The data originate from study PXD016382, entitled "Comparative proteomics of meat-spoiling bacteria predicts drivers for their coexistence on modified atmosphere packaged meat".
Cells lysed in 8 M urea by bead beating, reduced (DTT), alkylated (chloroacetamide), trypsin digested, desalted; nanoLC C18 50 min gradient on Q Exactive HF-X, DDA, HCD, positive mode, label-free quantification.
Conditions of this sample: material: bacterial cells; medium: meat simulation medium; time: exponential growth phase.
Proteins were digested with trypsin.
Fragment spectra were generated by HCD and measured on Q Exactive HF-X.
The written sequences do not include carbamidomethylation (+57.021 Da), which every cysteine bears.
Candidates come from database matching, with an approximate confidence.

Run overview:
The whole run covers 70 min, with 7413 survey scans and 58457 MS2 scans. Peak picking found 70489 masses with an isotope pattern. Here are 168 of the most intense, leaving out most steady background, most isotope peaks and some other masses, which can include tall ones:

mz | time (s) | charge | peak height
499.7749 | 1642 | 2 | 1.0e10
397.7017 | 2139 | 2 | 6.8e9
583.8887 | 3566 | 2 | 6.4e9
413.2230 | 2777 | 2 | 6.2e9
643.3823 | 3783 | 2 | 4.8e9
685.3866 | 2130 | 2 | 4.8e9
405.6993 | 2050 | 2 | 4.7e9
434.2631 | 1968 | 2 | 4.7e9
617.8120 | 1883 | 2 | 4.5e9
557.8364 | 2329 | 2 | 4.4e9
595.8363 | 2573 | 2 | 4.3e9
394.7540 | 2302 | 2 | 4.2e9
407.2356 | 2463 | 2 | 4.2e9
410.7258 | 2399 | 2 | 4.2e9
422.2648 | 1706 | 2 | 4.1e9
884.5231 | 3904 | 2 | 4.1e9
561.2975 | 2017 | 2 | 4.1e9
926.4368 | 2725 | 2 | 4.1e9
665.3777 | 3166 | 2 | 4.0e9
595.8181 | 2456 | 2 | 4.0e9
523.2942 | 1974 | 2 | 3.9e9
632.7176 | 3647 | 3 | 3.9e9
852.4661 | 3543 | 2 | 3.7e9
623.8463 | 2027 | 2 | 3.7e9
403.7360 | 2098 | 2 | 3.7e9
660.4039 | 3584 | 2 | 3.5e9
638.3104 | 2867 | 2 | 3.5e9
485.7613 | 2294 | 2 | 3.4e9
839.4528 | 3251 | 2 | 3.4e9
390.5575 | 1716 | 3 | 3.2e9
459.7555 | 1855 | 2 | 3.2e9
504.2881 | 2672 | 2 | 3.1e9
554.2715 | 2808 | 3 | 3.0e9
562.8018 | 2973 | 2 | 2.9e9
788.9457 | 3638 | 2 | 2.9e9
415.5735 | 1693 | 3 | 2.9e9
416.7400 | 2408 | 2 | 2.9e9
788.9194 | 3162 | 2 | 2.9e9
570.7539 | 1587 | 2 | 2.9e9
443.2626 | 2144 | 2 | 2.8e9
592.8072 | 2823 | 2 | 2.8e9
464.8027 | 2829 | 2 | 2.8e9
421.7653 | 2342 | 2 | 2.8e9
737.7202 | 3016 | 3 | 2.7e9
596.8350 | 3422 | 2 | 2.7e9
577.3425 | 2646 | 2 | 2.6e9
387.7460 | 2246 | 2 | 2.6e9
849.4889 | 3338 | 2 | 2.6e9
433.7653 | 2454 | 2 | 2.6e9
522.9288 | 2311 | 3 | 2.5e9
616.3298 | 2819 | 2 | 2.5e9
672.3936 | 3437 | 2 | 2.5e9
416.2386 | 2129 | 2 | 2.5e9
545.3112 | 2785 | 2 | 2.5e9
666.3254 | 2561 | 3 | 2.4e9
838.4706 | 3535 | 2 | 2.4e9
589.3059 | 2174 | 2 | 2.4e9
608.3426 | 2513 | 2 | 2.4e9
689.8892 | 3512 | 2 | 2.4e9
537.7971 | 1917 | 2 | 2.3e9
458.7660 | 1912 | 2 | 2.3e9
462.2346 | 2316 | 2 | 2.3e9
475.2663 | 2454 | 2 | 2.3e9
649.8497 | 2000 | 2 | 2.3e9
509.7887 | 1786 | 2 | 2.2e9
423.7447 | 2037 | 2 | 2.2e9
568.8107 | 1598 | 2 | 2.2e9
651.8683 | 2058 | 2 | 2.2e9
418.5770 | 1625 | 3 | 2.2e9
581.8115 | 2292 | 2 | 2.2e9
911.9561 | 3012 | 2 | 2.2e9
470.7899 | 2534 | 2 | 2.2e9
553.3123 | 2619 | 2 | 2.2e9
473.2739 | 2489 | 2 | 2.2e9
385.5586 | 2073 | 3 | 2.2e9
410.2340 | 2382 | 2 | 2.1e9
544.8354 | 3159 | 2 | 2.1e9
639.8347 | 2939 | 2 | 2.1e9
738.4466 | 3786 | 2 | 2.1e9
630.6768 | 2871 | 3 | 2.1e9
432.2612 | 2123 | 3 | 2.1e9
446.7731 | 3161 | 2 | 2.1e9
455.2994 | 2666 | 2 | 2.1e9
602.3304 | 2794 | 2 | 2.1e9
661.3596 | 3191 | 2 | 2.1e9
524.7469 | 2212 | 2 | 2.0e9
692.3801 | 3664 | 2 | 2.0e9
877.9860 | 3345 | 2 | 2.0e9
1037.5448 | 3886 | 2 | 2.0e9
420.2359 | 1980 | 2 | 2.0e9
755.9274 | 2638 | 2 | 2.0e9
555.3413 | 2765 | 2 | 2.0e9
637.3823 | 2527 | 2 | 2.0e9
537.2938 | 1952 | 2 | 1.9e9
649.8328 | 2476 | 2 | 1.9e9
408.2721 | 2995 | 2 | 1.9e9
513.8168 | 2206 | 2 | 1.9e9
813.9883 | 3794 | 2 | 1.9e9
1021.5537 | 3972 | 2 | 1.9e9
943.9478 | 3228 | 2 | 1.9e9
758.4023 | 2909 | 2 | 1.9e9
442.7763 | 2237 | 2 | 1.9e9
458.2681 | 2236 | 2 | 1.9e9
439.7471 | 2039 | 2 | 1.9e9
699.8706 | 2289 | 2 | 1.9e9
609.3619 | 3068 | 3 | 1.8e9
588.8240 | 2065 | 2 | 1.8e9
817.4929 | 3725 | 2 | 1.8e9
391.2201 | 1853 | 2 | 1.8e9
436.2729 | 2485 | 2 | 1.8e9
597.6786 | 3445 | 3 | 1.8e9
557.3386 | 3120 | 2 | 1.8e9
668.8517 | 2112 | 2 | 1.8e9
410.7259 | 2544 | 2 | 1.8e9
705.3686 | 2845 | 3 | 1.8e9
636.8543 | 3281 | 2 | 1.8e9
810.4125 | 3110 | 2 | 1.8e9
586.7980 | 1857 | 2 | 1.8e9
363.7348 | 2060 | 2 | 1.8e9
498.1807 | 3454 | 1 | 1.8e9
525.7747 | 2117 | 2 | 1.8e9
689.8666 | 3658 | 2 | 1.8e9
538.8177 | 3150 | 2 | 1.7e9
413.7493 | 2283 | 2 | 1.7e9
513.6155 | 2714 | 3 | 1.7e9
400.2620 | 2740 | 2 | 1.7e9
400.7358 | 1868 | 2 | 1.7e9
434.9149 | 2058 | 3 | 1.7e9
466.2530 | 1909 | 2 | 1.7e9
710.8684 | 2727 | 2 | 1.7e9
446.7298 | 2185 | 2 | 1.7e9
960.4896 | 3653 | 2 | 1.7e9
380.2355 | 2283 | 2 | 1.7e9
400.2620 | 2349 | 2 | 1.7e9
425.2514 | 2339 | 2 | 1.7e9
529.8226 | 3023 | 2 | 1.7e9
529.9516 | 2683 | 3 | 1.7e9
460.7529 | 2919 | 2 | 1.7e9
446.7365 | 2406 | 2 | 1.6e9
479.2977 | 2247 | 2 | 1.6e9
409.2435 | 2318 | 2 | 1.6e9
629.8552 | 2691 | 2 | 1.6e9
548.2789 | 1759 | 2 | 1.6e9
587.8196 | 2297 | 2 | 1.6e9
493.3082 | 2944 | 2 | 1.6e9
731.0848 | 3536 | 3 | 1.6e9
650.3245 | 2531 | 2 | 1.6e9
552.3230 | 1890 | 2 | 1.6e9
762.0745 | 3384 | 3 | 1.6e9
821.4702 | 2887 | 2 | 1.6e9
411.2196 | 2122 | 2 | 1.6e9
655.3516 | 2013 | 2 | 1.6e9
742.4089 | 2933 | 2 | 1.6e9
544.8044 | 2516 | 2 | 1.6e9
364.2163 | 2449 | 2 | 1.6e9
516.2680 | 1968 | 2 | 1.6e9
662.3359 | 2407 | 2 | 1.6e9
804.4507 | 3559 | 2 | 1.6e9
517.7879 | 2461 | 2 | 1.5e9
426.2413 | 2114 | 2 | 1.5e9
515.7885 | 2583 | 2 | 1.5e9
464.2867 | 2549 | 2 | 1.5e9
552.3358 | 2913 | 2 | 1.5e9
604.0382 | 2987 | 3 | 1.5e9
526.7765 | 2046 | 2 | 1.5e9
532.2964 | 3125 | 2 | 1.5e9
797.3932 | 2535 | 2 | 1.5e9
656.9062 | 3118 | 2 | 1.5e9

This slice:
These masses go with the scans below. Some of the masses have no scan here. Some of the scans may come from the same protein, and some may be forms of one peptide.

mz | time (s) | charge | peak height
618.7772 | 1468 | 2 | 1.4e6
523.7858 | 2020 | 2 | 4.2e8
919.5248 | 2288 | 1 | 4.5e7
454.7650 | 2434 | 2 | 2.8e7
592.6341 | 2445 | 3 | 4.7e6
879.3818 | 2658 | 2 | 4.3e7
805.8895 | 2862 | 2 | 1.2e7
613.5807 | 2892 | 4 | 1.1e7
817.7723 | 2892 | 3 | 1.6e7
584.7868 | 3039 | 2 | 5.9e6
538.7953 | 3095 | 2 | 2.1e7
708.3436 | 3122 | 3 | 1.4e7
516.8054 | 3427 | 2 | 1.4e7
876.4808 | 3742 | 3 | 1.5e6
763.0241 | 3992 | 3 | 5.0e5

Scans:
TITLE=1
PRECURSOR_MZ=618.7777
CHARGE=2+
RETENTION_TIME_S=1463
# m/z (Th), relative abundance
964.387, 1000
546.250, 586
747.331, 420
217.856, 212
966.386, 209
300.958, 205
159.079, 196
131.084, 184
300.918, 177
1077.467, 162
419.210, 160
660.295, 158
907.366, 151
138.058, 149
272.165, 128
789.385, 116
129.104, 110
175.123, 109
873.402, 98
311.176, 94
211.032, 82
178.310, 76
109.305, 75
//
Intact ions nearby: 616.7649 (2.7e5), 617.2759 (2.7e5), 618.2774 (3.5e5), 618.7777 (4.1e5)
Candidate peptides:
1) SAIGCSNPNCR selected as M+1 (99%)
Source protein: Sensor histidine kinase (lytS, A0A1D2L0S9)
Ions assigned: y1 at 175.123, y4 at 546.250, y5 at 660.295, y6 at 747.331, y7 at 907.366, y8 at 964.387, y9 at 1077.467, b2 at 159.079, b3 at 272.165, b4-H2O at 311.176, a2 at 131.084

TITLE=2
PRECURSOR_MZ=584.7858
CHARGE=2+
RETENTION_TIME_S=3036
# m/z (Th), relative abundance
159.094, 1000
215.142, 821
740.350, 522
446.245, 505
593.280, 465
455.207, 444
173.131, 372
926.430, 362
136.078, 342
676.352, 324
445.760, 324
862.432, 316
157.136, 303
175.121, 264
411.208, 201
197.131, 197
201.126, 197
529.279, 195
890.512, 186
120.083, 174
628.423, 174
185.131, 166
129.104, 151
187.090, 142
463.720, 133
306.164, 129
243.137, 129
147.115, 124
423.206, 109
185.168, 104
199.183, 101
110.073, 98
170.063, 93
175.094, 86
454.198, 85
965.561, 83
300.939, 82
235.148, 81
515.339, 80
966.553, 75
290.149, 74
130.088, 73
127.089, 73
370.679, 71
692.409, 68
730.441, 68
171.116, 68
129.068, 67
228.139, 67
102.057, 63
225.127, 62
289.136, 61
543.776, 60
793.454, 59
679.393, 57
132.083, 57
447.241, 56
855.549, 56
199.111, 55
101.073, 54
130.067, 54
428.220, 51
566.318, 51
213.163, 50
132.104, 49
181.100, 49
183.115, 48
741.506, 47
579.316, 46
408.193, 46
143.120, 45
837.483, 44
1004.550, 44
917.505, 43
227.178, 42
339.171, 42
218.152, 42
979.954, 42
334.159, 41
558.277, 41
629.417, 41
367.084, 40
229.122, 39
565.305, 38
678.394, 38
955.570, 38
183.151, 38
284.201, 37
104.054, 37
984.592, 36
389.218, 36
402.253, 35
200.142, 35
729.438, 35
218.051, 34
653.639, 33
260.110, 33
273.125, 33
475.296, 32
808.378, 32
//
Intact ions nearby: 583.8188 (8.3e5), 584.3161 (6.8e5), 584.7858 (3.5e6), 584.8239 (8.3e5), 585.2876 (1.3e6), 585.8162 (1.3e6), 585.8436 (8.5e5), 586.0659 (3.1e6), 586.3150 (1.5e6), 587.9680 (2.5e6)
Candidate peptides:
1) EIWFM(ox)GVDR (99%)
Source protein: BMP family ABC transporter substrate-binding protein (nupN, A0A1D2KQK5)
Ions assigned: y1 at 175.121, y2 at 290.149, y3 at 389.218, y4 at 446.245, y5 at 593.280, y6 at 740.350, y6(2+) at 370.679, y7 at 926.430, y7(2+) at 463.720, b2 at 243.137, y2-NH3 at 273.125, y5-CH4SO at 529.279, y6-CH4SO at 676.352, y7-CH4SO at 862.432, y7-NH3(2+) at 455.207, b2-H2O at 225.127, b3-H2O at 411.208, b4-H2O at 558.277, a1 at 102.057, a2 at 215.142, internal-WF-CO at 306.164, internal-WF at 334.159, immonium M at 104.054, immonium F at 120.083, immonium W at 159.094

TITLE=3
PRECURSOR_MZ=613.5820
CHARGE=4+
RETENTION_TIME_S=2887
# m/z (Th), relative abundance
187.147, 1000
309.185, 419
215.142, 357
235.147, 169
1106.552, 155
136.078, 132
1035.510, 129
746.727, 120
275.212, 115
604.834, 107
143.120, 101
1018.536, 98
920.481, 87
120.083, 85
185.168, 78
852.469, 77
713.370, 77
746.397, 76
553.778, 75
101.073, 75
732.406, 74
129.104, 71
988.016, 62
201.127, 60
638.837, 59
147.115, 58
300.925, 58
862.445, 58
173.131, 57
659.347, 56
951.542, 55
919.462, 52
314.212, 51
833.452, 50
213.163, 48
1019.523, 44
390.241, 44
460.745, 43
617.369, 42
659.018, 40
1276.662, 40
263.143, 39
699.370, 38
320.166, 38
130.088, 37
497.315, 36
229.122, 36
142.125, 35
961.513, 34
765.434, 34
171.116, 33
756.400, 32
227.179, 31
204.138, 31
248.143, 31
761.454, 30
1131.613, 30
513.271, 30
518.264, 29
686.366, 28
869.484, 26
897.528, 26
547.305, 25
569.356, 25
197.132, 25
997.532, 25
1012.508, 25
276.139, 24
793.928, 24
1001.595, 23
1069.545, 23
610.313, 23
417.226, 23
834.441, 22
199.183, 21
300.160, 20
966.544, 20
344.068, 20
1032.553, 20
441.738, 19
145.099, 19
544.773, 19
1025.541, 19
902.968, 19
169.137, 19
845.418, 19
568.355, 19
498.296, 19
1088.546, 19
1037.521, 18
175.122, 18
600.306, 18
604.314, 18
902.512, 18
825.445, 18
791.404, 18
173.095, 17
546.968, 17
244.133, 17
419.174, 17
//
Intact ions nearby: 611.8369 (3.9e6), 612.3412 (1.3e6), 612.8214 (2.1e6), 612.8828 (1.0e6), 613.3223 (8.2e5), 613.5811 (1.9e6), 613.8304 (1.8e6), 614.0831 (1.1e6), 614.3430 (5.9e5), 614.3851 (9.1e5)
Candidate peptides:
1) TIVYGLDKDAVGIADSTDNIDKK (99%)
Source protein: BMP family ABC transporter substrate-binding protein (nupN, A0A1D2KQK5)
Ions assigned: y1 at 147.115, y2 at 275.212, y3 at 390.241, y5 at 617.369, y5(2+) at 309.185, y6 at 732.406, y7 at 833.452, y7(2+) at 417.226, y8 at 920.481, y8(2+) at 460.745, y9 at 1035.510, y9(2+) at 518.264, y10 at 1106.552, y10(2+) at 553.778, y11(2+) at 610.313, y12 at 1276.662, y12(2+) at 638.837, y17(2+) at 902.968, y19(2+) at 988.016, y19(3+) at 659.018, y20(2+) at 1069.545, y20(3+) at 713.370, y21(3+) at 746.397, b2 at 215.142, b3 at 314.212, y1-H2O at 129.104, y1-NH3 at 130.088, y10-H2O at 1088.546, y10-H2O(2+) at 544.773, b2-H2O at 197.132, a2 at 187.147, internal-GL-CO at 143.120, internal-GL at 171.116, internal-IV-CO at 185.168, internal-LD-CO at 201.127, internal-IV at 213.163, internal-LD at 229.122, internal-VY-CO at 235.147, internal-DK at 244.133, internal-VY at 263.143, internal-IAD at 300.160, internal-VYG at 320.166, immonium Y at 136.078, y19(3+) isotope at 659.347, y21(3+) isotope at 746.727

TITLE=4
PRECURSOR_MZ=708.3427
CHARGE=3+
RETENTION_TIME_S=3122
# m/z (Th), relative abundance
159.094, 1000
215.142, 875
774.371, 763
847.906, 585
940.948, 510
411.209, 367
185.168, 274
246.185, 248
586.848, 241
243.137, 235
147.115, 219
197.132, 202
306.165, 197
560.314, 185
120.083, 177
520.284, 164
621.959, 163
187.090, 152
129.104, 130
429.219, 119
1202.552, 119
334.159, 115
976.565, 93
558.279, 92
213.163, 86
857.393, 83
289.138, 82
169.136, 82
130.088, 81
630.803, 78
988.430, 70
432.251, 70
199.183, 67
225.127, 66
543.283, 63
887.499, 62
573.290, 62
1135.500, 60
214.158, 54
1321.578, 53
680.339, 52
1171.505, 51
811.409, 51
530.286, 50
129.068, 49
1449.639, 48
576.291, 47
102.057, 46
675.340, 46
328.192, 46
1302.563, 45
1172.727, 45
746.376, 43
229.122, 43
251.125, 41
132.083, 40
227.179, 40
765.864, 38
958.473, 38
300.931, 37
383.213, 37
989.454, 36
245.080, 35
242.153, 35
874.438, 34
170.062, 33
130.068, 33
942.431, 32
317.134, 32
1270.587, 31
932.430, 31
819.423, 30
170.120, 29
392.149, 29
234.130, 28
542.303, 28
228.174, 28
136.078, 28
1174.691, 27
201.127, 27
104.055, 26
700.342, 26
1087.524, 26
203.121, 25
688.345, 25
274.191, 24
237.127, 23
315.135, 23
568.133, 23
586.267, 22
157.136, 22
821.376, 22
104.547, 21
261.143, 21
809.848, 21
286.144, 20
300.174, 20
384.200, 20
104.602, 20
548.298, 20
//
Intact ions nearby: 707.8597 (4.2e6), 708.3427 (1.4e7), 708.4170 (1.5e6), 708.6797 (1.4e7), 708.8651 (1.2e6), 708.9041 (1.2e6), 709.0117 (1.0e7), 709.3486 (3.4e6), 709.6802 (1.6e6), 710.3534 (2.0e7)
Compared with scan 2, this peptide measures about 954.45 Da heavier. Shared peaks include that scan's b2. Moved by the same mass, divided by the ion's charge: that scan's y6(2+) to 847.906 (y15(2+) here), y7(2+) to 940.948 (y16(2+) here).
Candidate peptides:
1) EIWFMGVDRDQADQGEVK (99%)
Source protein: BMP family ABC transporter substrate-binding protein (nupN, A0A1D2KQK5)
Ions assigned: y1 at 147.115, y2 at 246.185, y4 at 432.251, y5 at 560.314, y6 at 675.340, y7 at 746.376, y8 at 874.438, y10(2+) at 573.290, y11(2+) at 630.803, y12(2+) at 680.339, y14(2+) at 774.371, y15(2+) at 847.906, y16(2+) at 940.948, b2 at 243.137, b3 at 429.219, b4 at 576.291, y1-H2O at 129.104, y1-NH3 at 130.088, y2-H2O at 228.174, y5-H2O at 542.303, y5-NH3 at 543.283, y13-NH3(2+) at 700.342, y14-NH3(2+) at 765.864, y16-NH3(2+) at 932.430, b2-H2O at 225.127, b3-H2O at 411.209, b4-H2O at 558.279, a1 at 102.057, a2 at 215.142, a4 at 548.298, internal-EV-CO at 201.127, internal-EV at 229.122, internal-GEV at 286.144, internal-IW at 300.174, internal-WF-CO at 306.165, internal-DQA at 315.135, internal-WF at 334.159, immonium M at 104.055, immonium F at 120.083, immonium W at 159.094
Looks chimeric with: VIDEFYQPFEK, 2+, precursor 707.86. Ions: b2 at 213.163, b3 at 328.192, y4 at 520.284, y6 at 811.409, y8 at 1087.524, y9 at 1202.552

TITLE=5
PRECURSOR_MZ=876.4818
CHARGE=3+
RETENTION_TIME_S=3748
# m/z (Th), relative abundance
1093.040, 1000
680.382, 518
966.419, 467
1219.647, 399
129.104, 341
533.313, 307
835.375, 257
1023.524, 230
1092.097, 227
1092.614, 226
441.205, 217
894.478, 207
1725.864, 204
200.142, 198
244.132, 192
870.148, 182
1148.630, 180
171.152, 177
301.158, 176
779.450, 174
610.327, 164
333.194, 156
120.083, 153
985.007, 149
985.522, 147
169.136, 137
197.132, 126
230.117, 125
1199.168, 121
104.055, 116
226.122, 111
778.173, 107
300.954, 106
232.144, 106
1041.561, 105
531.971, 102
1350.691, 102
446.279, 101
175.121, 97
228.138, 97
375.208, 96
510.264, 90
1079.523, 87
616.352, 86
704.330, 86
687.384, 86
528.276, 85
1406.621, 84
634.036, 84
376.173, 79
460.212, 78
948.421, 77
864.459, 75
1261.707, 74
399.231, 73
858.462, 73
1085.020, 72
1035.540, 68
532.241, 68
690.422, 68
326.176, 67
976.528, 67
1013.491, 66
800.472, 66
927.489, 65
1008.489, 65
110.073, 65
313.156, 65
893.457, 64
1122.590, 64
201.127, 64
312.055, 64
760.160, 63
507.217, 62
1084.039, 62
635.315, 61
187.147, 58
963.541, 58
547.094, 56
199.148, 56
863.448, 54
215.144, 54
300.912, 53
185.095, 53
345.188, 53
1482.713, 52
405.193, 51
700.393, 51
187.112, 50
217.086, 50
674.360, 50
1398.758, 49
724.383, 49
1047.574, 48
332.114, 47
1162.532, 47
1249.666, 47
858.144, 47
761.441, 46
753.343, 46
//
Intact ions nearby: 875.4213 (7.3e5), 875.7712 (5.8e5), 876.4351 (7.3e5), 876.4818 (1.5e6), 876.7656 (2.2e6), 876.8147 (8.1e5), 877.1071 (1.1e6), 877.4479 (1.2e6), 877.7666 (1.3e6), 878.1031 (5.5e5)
Candidate peptides:
1) QTTITLEQELAHINAYLALEQAR selected as M+1 (90%)
Source protein: Sensor histidine kinase (lytS, A0A1D2L0S9)
Ions assigned: y1 at 175.121, y5 at 616.352, y6 at 687.384, y7 at 800.472, y8 at 963.541, y11 at 1261.707, y12 at 1398.758, y17(2+) at 985.007, y18(2+) at 1041.561, y19(2+) at 1092.097, y20(2+) at 1148.630, y21(2+) at 1199.168, y22(2+) at 1249.666, b2 at 230.117, y17-NH3(2+) at 976.528, b3-H2O at 313.156, b5-NH3 at 528.276, b12-H2O(2+) at 674.360, precursor-H2O(3+) at 870.148, immonium H at 110.073

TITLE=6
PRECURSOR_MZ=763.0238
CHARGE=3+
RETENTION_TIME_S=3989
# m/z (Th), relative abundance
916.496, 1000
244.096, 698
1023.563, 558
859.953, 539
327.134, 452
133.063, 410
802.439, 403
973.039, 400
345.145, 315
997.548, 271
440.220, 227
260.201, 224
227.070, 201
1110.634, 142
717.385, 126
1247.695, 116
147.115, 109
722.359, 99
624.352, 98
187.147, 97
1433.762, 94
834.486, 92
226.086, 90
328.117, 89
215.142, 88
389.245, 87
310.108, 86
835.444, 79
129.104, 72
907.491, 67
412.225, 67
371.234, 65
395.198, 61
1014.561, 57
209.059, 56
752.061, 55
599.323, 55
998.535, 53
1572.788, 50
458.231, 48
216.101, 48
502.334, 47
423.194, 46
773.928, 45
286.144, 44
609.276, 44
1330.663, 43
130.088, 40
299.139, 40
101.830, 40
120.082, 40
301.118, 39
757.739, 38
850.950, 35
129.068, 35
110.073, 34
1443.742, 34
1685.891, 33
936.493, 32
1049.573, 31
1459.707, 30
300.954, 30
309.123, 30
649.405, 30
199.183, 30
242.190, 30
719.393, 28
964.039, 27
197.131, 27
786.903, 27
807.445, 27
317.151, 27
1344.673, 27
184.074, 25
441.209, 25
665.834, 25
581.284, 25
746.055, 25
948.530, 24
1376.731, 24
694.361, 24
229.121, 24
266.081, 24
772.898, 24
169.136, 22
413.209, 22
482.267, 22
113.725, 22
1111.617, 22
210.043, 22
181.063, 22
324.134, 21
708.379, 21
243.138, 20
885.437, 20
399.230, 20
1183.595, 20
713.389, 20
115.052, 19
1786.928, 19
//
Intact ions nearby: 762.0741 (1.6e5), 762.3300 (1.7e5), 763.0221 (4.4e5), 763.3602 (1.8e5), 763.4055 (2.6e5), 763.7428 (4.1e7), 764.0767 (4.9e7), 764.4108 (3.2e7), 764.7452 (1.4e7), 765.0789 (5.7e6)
Candidate peptides: not identified

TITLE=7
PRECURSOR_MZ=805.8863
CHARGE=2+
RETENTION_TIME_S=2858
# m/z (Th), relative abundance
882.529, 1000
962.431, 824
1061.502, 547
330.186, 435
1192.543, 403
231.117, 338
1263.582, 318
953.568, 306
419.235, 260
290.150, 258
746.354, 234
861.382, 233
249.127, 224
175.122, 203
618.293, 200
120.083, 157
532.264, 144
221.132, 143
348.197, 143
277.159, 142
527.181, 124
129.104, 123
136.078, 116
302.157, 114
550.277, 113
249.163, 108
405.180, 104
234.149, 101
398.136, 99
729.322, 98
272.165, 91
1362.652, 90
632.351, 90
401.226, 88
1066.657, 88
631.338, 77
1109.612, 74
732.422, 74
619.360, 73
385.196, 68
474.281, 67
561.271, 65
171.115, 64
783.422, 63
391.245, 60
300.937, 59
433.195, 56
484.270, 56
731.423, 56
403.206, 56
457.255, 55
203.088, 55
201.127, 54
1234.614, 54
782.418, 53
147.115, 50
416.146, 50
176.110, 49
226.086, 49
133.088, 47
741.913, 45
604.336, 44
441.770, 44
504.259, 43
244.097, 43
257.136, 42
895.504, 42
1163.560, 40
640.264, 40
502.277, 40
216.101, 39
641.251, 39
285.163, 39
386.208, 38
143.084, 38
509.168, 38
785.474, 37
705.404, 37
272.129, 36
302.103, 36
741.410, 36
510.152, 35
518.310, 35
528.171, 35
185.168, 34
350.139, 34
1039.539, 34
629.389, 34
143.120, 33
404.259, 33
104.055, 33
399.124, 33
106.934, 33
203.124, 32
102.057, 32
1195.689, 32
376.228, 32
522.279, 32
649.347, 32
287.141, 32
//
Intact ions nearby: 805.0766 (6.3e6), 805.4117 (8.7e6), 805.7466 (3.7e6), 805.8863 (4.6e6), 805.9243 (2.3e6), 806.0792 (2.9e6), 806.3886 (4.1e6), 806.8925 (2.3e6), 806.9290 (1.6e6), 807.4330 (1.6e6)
Candidate peptides:
1) FTVAMVTDQGGVDDR (90%)
Source protein: BMP family ABC transporter substrate-binding protein (nupN, A0A1D2KQK5)
Ions assigned: y1 at 175.122, y2 at 290.150, y3 at 405.180, y5 at 561.271, y6 at 618.293, y7 at 746.354, y8 at 861.382, y9 at 962.431, y10 at 1061.502, y11 at 1192.543, y12 at 1263.582, y13 at 1362.652, b2 at 249.127, b3 at 348.197, b4 at 419.235, b5 at 550.277, b6 at 649.347, y7-NH3 at 729.322, b2-H2O at 231.117, b3-H2O at 330.186, b4-H2O at 401.226, b5-H2O at 532.264, b6-H2O at 631.338, a2 at 221.132, a5 at 522.279, internal-VA-CO at 143.120, internal-VA at 171.115, internal-TV at 201.127, internal-AM at 203.088, internal-GVD at 272.129, internal-TVA at 272.165, internal-VAM at 302.157, internal-TVAM at 403.206, immonium M at 104.055, immonium F at 120.083
Looks chimeric with: ENGDELAPGVNQLVR, 2+, precursor 805.93. Ions: b2 at 244.097, b4 at 416.146, y7 at 785.474, y8 at 882.529, y9 at 953.568, y10 at 1066.657, y11 at 1195.689

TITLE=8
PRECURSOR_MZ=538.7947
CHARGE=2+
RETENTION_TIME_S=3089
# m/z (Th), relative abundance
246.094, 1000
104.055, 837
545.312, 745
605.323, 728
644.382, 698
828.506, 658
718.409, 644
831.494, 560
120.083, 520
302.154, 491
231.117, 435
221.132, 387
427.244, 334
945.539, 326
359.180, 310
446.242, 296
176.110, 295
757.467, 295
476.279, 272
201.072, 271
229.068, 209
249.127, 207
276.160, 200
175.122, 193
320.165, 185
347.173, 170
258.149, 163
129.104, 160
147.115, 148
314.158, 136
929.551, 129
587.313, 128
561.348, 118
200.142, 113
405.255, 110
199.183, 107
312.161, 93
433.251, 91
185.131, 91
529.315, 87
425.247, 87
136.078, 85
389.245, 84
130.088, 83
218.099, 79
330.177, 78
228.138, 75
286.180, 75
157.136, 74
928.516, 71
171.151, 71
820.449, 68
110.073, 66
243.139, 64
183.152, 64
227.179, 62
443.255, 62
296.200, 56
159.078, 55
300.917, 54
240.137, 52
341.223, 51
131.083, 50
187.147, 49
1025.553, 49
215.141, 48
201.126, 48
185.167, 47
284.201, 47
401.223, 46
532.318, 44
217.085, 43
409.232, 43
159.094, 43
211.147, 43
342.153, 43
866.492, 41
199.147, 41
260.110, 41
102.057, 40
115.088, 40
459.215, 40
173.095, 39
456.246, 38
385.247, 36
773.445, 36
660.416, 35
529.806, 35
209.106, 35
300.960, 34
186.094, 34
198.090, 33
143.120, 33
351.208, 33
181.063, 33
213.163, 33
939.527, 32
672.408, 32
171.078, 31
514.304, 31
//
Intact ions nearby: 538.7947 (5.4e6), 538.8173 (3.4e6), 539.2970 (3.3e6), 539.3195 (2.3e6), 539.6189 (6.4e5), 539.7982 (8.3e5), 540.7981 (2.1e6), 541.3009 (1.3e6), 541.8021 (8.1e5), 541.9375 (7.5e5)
Candidate peptides:
1) MNLIESIEK (99%)
Source protein: Diadenylate cyclase (cdaA, A0A2X0R0G6)
Ions assigned: y1 at 147.115, y2 at 276.160, y3 at 389.245, y4 at 476.279, y5 at 605.323, y6 at 718.409, y7 at 831.494, y8 at 945.539, b2 at 246.094, b3 at 359.180, y1-H2O at 129.104, y1-NH3 at 130.088, y2-H2O at 258.149, y5-H2O at 587.313, y8-NH3 at 928.516, b2-NH3 at 229.068, b3-NH3 at 342.153, a2 at 218.099, internal-NLI at 341.223, internal-LIES at 443.255, internal-ESIE at 459.215, immonium E at 102.057, immonium M at 104.055
Looks chimeric with: FTALVVVGDR, 2+, precursor 538.82. Ions: y1 at 175.122, b2 at 249.127, b3 at 320.165, y3 at 347.173, b4 at 433.251, y4 at 446.242, b5 at 532.318, y5 at 545.312, y6 at 644.382, y7 at 757.467, y8 at 828.506, y9 at 929.551

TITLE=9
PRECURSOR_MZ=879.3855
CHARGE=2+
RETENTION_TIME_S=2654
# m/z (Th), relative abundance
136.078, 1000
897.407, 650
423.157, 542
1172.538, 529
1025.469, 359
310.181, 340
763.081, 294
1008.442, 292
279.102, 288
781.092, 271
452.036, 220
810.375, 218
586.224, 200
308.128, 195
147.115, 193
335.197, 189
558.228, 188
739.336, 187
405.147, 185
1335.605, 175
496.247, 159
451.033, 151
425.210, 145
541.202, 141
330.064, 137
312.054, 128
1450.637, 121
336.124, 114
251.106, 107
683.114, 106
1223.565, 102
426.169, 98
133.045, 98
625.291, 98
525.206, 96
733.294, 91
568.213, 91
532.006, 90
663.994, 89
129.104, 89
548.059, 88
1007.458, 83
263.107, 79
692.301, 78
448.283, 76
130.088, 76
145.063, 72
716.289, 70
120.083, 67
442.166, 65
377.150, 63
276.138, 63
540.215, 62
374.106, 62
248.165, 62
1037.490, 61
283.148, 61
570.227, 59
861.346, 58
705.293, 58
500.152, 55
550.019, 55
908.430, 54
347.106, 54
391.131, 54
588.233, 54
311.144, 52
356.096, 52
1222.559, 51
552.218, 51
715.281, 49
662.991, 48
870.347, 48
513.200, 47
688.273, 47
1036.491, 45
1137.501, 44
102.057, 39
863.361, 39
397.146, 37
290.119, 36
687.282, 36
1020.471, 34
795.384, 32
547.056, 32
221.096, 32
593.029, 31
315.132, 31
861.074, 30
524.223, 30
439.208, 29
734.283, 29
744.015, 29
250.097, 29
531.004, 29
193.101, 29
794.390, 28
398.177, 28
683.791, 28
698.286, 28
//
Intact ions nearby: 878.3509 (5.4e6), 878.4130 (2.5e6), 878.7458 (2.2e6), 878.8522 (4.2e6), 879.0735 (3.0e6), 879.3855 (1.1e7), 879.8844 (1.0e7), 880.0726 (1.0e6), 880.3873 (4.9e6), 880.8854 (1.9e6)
Candidate peptides:
1) SGYDYFQSANEADYK (99%)
Source protein: BMP family ABC transporter substrate-binding protein (nupN, A0A1D2KQK5)
Ions assigned: y1 at 147.115, y2 at 310.181, y3 at 425.210, y4 at 496.247, y5 at 625.291, y6 at 739.336, y7 at 810.375, y8 at 897.407, y9 at 1025.469, y10 at 1172.538, y11 at 1335.605, y12 at 1450.637, b2 at 145.063, b3 at 308.128, b4 at 423.157, b5 at 586.224, b6 at 733.294, b7 at 861.346, y1-H2O at 129.104, y1-NH3 at 130.088, y9-H2O at 1007.458, y9-NH3 at 1008.442, b3-H2O at 290.119, b4-H2O at 405.147, b5-H2O at 568.213, b6-H2O at 715.281, a5 at 558.228, a6 at 705.293, internal-GY-CO at 193.101, internal-GY at 221.096, internal-YD-CO at 251.106, internal-FQ at 276.138, internal-YD at 279.102, internal-YF-CO at 283.148, internal-YF at 311.144, internal-ANE at 315.132, internal-GYD at 336.124, internal-YDY at 442.166, immonium E at 102.057, immonium F at 120.083, immonium Y at 136.078

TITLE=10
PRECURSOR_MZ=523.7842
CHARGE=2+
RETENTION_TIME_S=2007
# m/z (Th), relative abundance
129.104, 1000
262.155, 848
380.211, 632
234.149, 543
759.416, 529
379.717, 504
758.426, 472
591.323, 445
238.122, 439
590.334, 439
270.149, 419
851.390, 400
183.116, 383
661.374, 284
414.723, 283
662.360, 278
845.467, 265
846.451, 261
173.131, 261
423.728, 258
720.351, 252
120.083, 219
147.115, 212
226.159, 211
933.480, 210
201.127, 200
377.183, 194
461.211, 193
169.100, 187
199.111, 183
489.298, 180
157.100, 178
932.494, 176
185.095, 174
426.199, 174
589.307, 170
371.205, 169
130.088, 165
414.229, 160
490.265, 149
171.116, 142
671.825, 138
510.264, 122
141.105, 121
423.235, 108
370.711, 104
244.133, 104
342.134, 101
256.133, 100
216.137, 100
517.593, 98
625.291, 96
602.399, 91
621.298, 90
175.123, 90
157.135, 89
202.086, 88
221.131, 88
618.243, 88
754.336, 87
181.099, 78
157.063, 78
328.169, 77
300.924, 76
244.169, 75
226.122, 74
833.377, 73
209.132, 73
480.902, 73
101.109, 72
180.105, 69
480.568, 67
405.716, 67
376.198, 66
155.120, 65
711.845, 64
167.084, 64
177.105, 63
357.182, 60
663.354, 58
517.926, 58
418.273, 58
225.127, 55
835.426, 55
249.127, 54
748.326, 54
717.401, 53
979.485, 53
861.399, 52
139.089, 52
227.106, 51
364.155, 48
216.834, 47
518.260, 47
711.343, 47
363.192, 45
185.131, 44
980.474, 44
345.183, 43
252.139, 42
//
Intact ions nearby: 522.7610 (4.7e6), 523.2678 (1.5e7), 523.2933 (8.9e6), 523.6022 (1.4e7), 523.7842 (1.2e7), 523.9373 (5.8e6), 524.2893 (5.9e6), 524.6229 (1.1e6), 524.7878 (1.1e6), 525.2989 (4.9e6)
Candidate peptides:
1) SNDQIAGTLK (45%)
2) LESGGIIDSR (25%)
Source protein: Sensor histidine kinase (lytS, A0A1D2L0S9), if the peptide is right
Ions assigned, assuming the first: y1 at 147.115, y4 at 418.273, y6 at 602.399, y8 at 845.467, b2 at 202.086, y1-H2O at 129.104, y1-NH3 at 130.088, y8-NH3(2+) at 414.723, immonium K at 101.109
Looks chimeric with: KPTFDKPEDFESK, 3+, precursor 523.27. Ions: b2 at 226.159, y2 at 234.149, y3 at 363.192, y4 at 510.264, b5 at 589.307, y5 at 625.291, b6 at 717.401, y6 at 754.336, y7 at 851.390, y8 at 979.485

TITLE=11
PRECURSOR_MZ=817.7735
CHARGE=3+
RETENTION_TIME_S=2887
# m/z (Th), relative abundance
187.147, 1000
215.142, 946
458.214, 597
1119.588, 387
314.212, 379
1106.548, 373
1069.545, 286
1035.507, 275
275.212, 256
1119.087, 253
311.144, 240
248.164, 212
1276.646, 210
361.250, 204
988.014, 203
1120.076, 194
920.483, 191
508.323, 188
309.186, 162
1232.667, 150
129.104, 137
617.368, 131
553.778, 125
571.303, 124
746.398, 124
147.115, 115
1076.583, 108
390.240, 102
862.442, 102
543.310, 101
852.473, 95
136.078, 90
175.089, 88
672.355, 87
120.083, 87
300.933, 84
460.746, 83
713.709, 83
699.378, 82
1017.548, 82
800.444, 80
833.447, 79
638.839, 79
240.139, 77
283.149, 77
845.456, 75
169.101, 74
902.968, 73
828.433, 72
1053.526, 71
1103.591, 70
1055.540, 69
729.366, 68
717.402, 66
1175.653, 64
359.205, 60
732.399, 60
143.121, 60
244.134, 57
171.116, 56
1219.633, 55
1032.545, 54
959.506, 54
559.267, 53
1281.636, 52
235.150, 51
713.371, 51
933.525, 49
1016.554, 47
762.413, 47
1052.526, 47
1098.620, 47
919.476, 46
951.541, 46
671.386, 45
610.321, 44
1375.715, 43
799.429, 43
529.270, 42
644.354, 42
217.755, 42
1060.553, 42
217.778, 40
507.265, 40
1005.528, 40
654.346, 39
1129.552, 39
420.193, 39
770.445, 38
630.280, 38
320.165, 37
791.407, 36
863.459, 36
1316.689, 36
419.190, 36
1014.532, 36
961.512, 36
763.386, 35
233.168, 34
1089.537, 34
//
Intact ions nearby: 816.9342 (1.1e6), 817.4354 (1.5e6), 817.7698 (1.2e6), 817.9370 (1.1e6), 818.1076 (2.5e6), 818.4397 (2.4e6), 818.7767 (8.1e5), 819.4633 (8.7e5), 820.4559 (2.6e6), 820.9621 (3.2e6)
Same neutral mass as scan 3, in a different charge state and at about the same time. Recurring here: that scan's y10(2+), y11(2+), y12, y12(2+), y17(2+), y19(2+), y20(2+) and y20(3+).
Candidate peptides:
1) TIVYGLDKDAVGIADSTDNIDKK (99%)
Source protein: BMP family ABC transporter substrate-binding protein (nupN, A0A1D2KQK5)
Ions assigned: y1 at 147.115, y2 at 275.212, y3 at 390.240, y5 at 617.368, y5(2+) at 309.186, y6 at 732.399, y7 at 833.447, y8 at 920.483, y8(2+) at 460.746, y9 at 1035.507, y10 at 1106.548, y10(2+) at 553.778, y11 at 1219.633, y11(2+) at 610.321, y12 at 1276.646, y12(2+) at 638.839, y13 at 1375.715, y16(2+) at 845.456, y17(2+) at 902.968, y18(2+) at 959.506, y19(2+) at 988.014, y20(2+) at 1069.545, y20(3+) at 713.371, y21(2+) at 1119.087, b2 at 215.142, b3 at 314.212, b7 at 762.413, b10 at 1076.583, b11 at 1175.653, b12 at 1232.667, y1-H2O at 129.104, y20-H2O(2+) at 1060.553, a2 at 187.147, internal-GL-CO at 143.121, internal-GL at 171.116, internal-DK at 244.134, internal-VYG at 320.165, immonium Y at 136.078, y20(3+) isotope at 713.709, y21(2+) isotope at 1119.588

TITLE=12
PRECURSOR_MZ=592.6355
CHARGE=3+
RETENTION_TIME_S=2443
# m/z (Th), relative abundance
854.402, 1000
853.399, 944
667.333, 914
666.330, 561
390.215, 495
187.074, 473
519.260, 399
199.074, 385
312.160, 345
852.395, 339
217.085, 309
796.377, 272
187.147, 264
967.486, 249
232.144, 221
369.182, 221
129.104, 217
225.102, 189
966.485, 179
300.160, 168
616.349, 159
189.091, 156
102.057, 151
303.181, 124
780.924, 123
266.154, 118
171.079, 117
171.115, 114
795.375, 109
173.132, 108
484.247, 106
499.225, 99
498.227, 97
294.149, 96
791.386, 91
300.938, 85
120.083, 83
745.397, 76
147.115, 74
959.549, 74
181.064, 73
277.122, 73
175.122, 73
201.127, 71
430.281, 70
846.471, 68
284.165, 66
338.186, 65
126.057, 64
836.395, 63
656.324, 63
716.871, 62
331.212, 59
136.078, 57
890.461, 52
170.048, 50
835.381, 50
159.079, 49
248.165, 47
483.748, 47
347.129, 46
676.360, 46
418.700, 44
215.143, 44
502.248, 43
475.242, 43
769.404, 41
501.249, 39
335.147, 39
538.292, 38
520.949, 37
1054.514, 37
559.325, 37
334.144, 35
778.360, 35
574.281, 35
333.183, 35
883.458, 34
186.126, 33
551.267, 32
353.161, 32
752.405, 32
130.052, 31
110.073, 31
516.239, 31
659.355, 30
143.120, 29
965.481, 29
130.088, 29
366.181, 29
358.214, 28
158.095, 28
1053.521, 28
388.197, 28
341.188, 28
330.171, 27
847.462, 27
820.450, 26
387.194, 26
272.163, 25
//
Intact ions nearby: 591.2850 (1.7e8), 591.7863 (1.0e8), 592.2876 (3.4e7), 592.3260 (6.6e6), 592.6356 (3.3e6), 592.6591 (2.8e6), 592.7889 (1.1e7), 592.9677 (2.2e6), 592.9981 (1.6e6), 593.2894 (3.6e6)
Candidate peptides:
1) TNHVGFIGGM(ox)EGEVVGR selected as M+1 (90%)
Source protein: BMP family ABC transporter substrate-binding protein (nupN, A0A1D2KQK5)
Ions assigned: y1 at 175.122, y2 at 232.144, y3 at 331.212, y4 at 430.281, y5 at 559.325, y6 at 616.349, y7 at 745.397, b3 at 353.161, b6 at 656.324, b7 at 769.404, b9 at 883.458, y1-NH3 at 158.095, y6-NH3(2+) at 300.160, b2-NH3 at 199.074, b3-H2O at 335.147, immonium E at 102.057, immonium H at 110.073, immonium F at 120.083

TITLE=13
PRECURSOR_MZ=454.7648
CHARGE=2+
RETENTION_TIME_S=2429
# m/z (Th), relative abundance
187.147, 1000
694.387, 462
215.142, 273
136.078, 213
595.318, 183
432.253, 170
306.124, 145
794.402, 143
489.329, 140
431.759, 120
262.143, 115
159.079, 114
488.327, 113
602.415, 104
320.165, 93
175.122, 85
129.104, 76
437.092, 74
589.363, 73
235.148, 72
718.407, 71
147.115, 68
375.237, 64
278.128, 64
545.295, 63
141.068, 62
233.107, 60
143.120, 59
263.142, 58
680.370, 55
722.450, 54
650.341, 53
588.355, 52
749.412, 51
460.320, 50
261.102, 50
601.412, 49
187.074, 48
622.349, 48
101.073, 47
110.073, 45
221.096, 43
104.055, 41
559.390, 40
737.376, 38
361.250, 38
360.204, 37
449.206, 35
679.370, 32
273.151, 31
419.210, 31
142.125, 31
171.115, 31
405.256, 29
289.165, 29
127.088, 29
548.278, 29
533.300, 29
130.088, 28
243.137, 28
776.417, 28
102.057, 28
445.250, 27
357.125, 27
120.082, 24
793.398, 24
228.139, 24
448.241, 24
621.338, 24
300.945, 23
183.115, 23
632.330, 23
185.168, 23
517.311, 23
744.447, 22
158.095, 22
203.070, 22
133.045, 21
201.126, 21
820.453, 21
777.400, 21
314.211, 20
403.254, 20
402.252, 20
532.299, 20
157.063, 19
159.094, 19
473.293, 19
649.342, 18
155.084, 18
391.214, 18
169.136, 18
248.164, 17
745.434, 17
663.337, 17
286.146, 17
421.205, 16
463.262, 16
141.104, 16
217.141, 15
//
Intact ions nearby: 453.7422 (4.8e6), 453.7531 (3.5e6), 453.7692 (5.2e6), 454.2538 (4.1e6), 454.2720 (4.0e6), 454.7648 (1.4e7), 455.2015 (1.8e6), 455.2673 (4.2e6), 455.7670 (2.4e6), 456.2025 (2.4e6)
Relative to scan 11, this peptide measures about 1542.78 Da lighter. Shared peaks include scan 11's b2, b3 and y1.
Candidate peptides:
1) TIVYGLDK (75%)
Source protein: BMP family ABC transporter substrate-binding protein (nupN, A0A1D2KQK5), if the peptide is right
Ions assigned: y1 at 147.115, y2 at 262.143, y4 at 432.253, y5 at 595.318, y6 at 694.387, b2 at 215.142, b3 at 314.211, y1-H2O at 129.104, y1-NH3 at 130.088, a2 at 187.147, internal-GLD at 286.146, internal-VYG at 320.165, immonium Y at 136.078

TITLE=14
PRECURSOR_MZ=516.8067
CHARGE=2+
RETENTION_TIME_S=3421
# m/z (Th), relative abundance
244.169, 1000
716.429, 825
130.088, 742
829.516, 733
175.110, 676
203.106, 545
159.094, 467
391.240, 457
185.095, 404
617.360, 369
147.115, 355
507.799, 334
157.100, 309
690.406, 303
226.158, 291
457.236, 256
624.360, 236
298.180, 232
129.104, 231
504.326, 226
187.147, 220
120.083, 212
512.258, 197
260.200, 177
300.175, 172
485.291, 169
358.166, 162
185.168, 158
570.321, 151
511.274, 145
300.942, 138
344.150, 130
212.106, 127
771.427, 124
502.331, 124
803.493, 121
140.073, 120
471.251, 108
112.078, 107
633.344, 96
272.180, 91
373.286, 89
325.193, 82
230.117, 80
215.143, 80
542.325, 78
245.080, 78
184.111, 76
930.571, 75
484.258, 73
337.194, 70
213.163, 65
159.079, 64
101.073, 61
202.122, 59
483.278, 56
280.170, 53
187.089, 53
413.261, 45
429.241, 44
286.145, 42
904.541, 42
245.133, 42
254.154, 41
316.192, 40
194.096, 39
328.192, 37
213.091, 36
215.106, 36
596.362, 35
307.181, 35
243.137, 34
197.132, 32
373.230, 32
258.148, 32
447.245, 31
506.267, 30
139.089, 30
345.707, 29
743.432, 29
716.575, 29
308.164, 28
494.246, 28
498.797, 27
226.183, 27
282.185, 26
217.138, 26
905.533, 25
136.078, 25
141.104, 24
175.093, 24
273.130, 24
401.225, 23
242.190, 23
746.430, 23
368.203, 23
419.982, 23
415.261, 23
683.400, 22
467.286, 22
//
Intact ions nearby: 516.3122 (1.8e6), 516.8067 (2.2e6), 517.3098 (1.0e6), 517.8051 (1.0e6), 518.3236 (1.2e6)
Candidate peptides:
1) QTLWIFPK (99%)
Source protein: Diadenylate cyclase (cdaA, A0A2X0R0G6)
Ions assigned: y1 at 147.115, y2 at 244.169, y3 at 391.240, y4 at 504.326, y5 at 690.406, y5(2+) at 345.707, y6 at 803.493, y7 at 904.541, b2 at 230.117, y1-H2O at 129.104, y1-NH3 at 130.088, y2-H2O at 226.158, y3-H2O at 373.230, y5-NH3(2+) at 337.194, b2-H2O at 212.106, b2-NH3 at 213.091, b3-H2O at 325.193, b4-H2O at 511.274, b4-NH3 at 512.258, b5-H2O at 624.360, b6-H2O at 771.427, a1 at 101.073, a2 at 202.122, precursor-H2O(2+) at 507.799, internal-TLW at 401.225, internal-LWI at 413.261, internal-WIF at 447.245, immonium F at 120.083, immonium W at 159.094
Looks chimeric with: TTLVDELLK, 2+, precursor 516.31. Ions: b2 at 203.106, y2 at 260.200, b3 at 316.192, y3 at 373.286, b4 at 415.261, y4 at 502.331, y5 at 617.360, y6 at 716.429, y7 at 829.516

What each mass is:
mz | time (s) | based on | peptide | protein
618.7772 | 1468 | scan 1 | SAIGCSNPNCR selected as M+1 | lytS
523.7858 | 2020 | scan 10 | SNDQIAGTLK (only a guess) | lytS, if the peptide is right
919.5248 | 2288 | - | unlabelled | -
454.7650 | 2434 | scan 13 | TIVYGLDK (uncertain) | nupN, if the peptide is right
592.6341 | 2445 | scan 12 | TNHVGFIGGM(ox)EGEVVGR selected as M+1 | nupN
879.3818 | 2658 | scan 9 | SGYDYFQSANEADYK | nupN
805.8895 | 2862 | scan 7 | FTVAMVTDQGGVDDR | nupN
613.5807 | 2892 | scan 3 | TIVYGLDKDAVGIADSTDNIDKK | nupN
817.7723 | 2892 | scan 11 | TIVYGLDKDAVGIADSTDNIDKK | nupN
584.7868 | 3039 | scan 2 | EIWFM(ox)GVDR | nupN
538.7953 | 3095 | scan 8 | MNLIESIEK | cdaA
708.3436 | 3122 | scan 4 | EIWFMGVDRDQADQGEVK | nupN
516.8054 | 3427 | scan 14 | QTLWIFPK | cdaA
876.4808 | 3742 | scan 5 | QTTITLEQELAHINAYLALEQAR selected as M+1 | lytS
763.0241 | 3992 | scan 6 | unlabelled | -

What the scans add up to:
- Scans 1 and 5: 2 peptides of Sensor histidine kinase (lytS, A0A1D2L0S9). These scans cover residues 305-315 and 430-452 of its 584 residues. Scan 10 may belong here too.
- Scans 2, 3, 4, 7, 9, 11 and 12: 6 peptides of BMP family ABC transporter substrate-binding protein (nupN, A0A1D2KQK5). These scans cover residues 39-53, 77-91, 165-181, 254-271 and 309-331 of its 354 residues. Scan 13 may belong here too.
- Scans 8 and 14: 2 peptides of Diadenylate cyclase (cdaA, A0A2X0R0G6). These scans cover residues 107-115 and 257-264 of its 269 residues.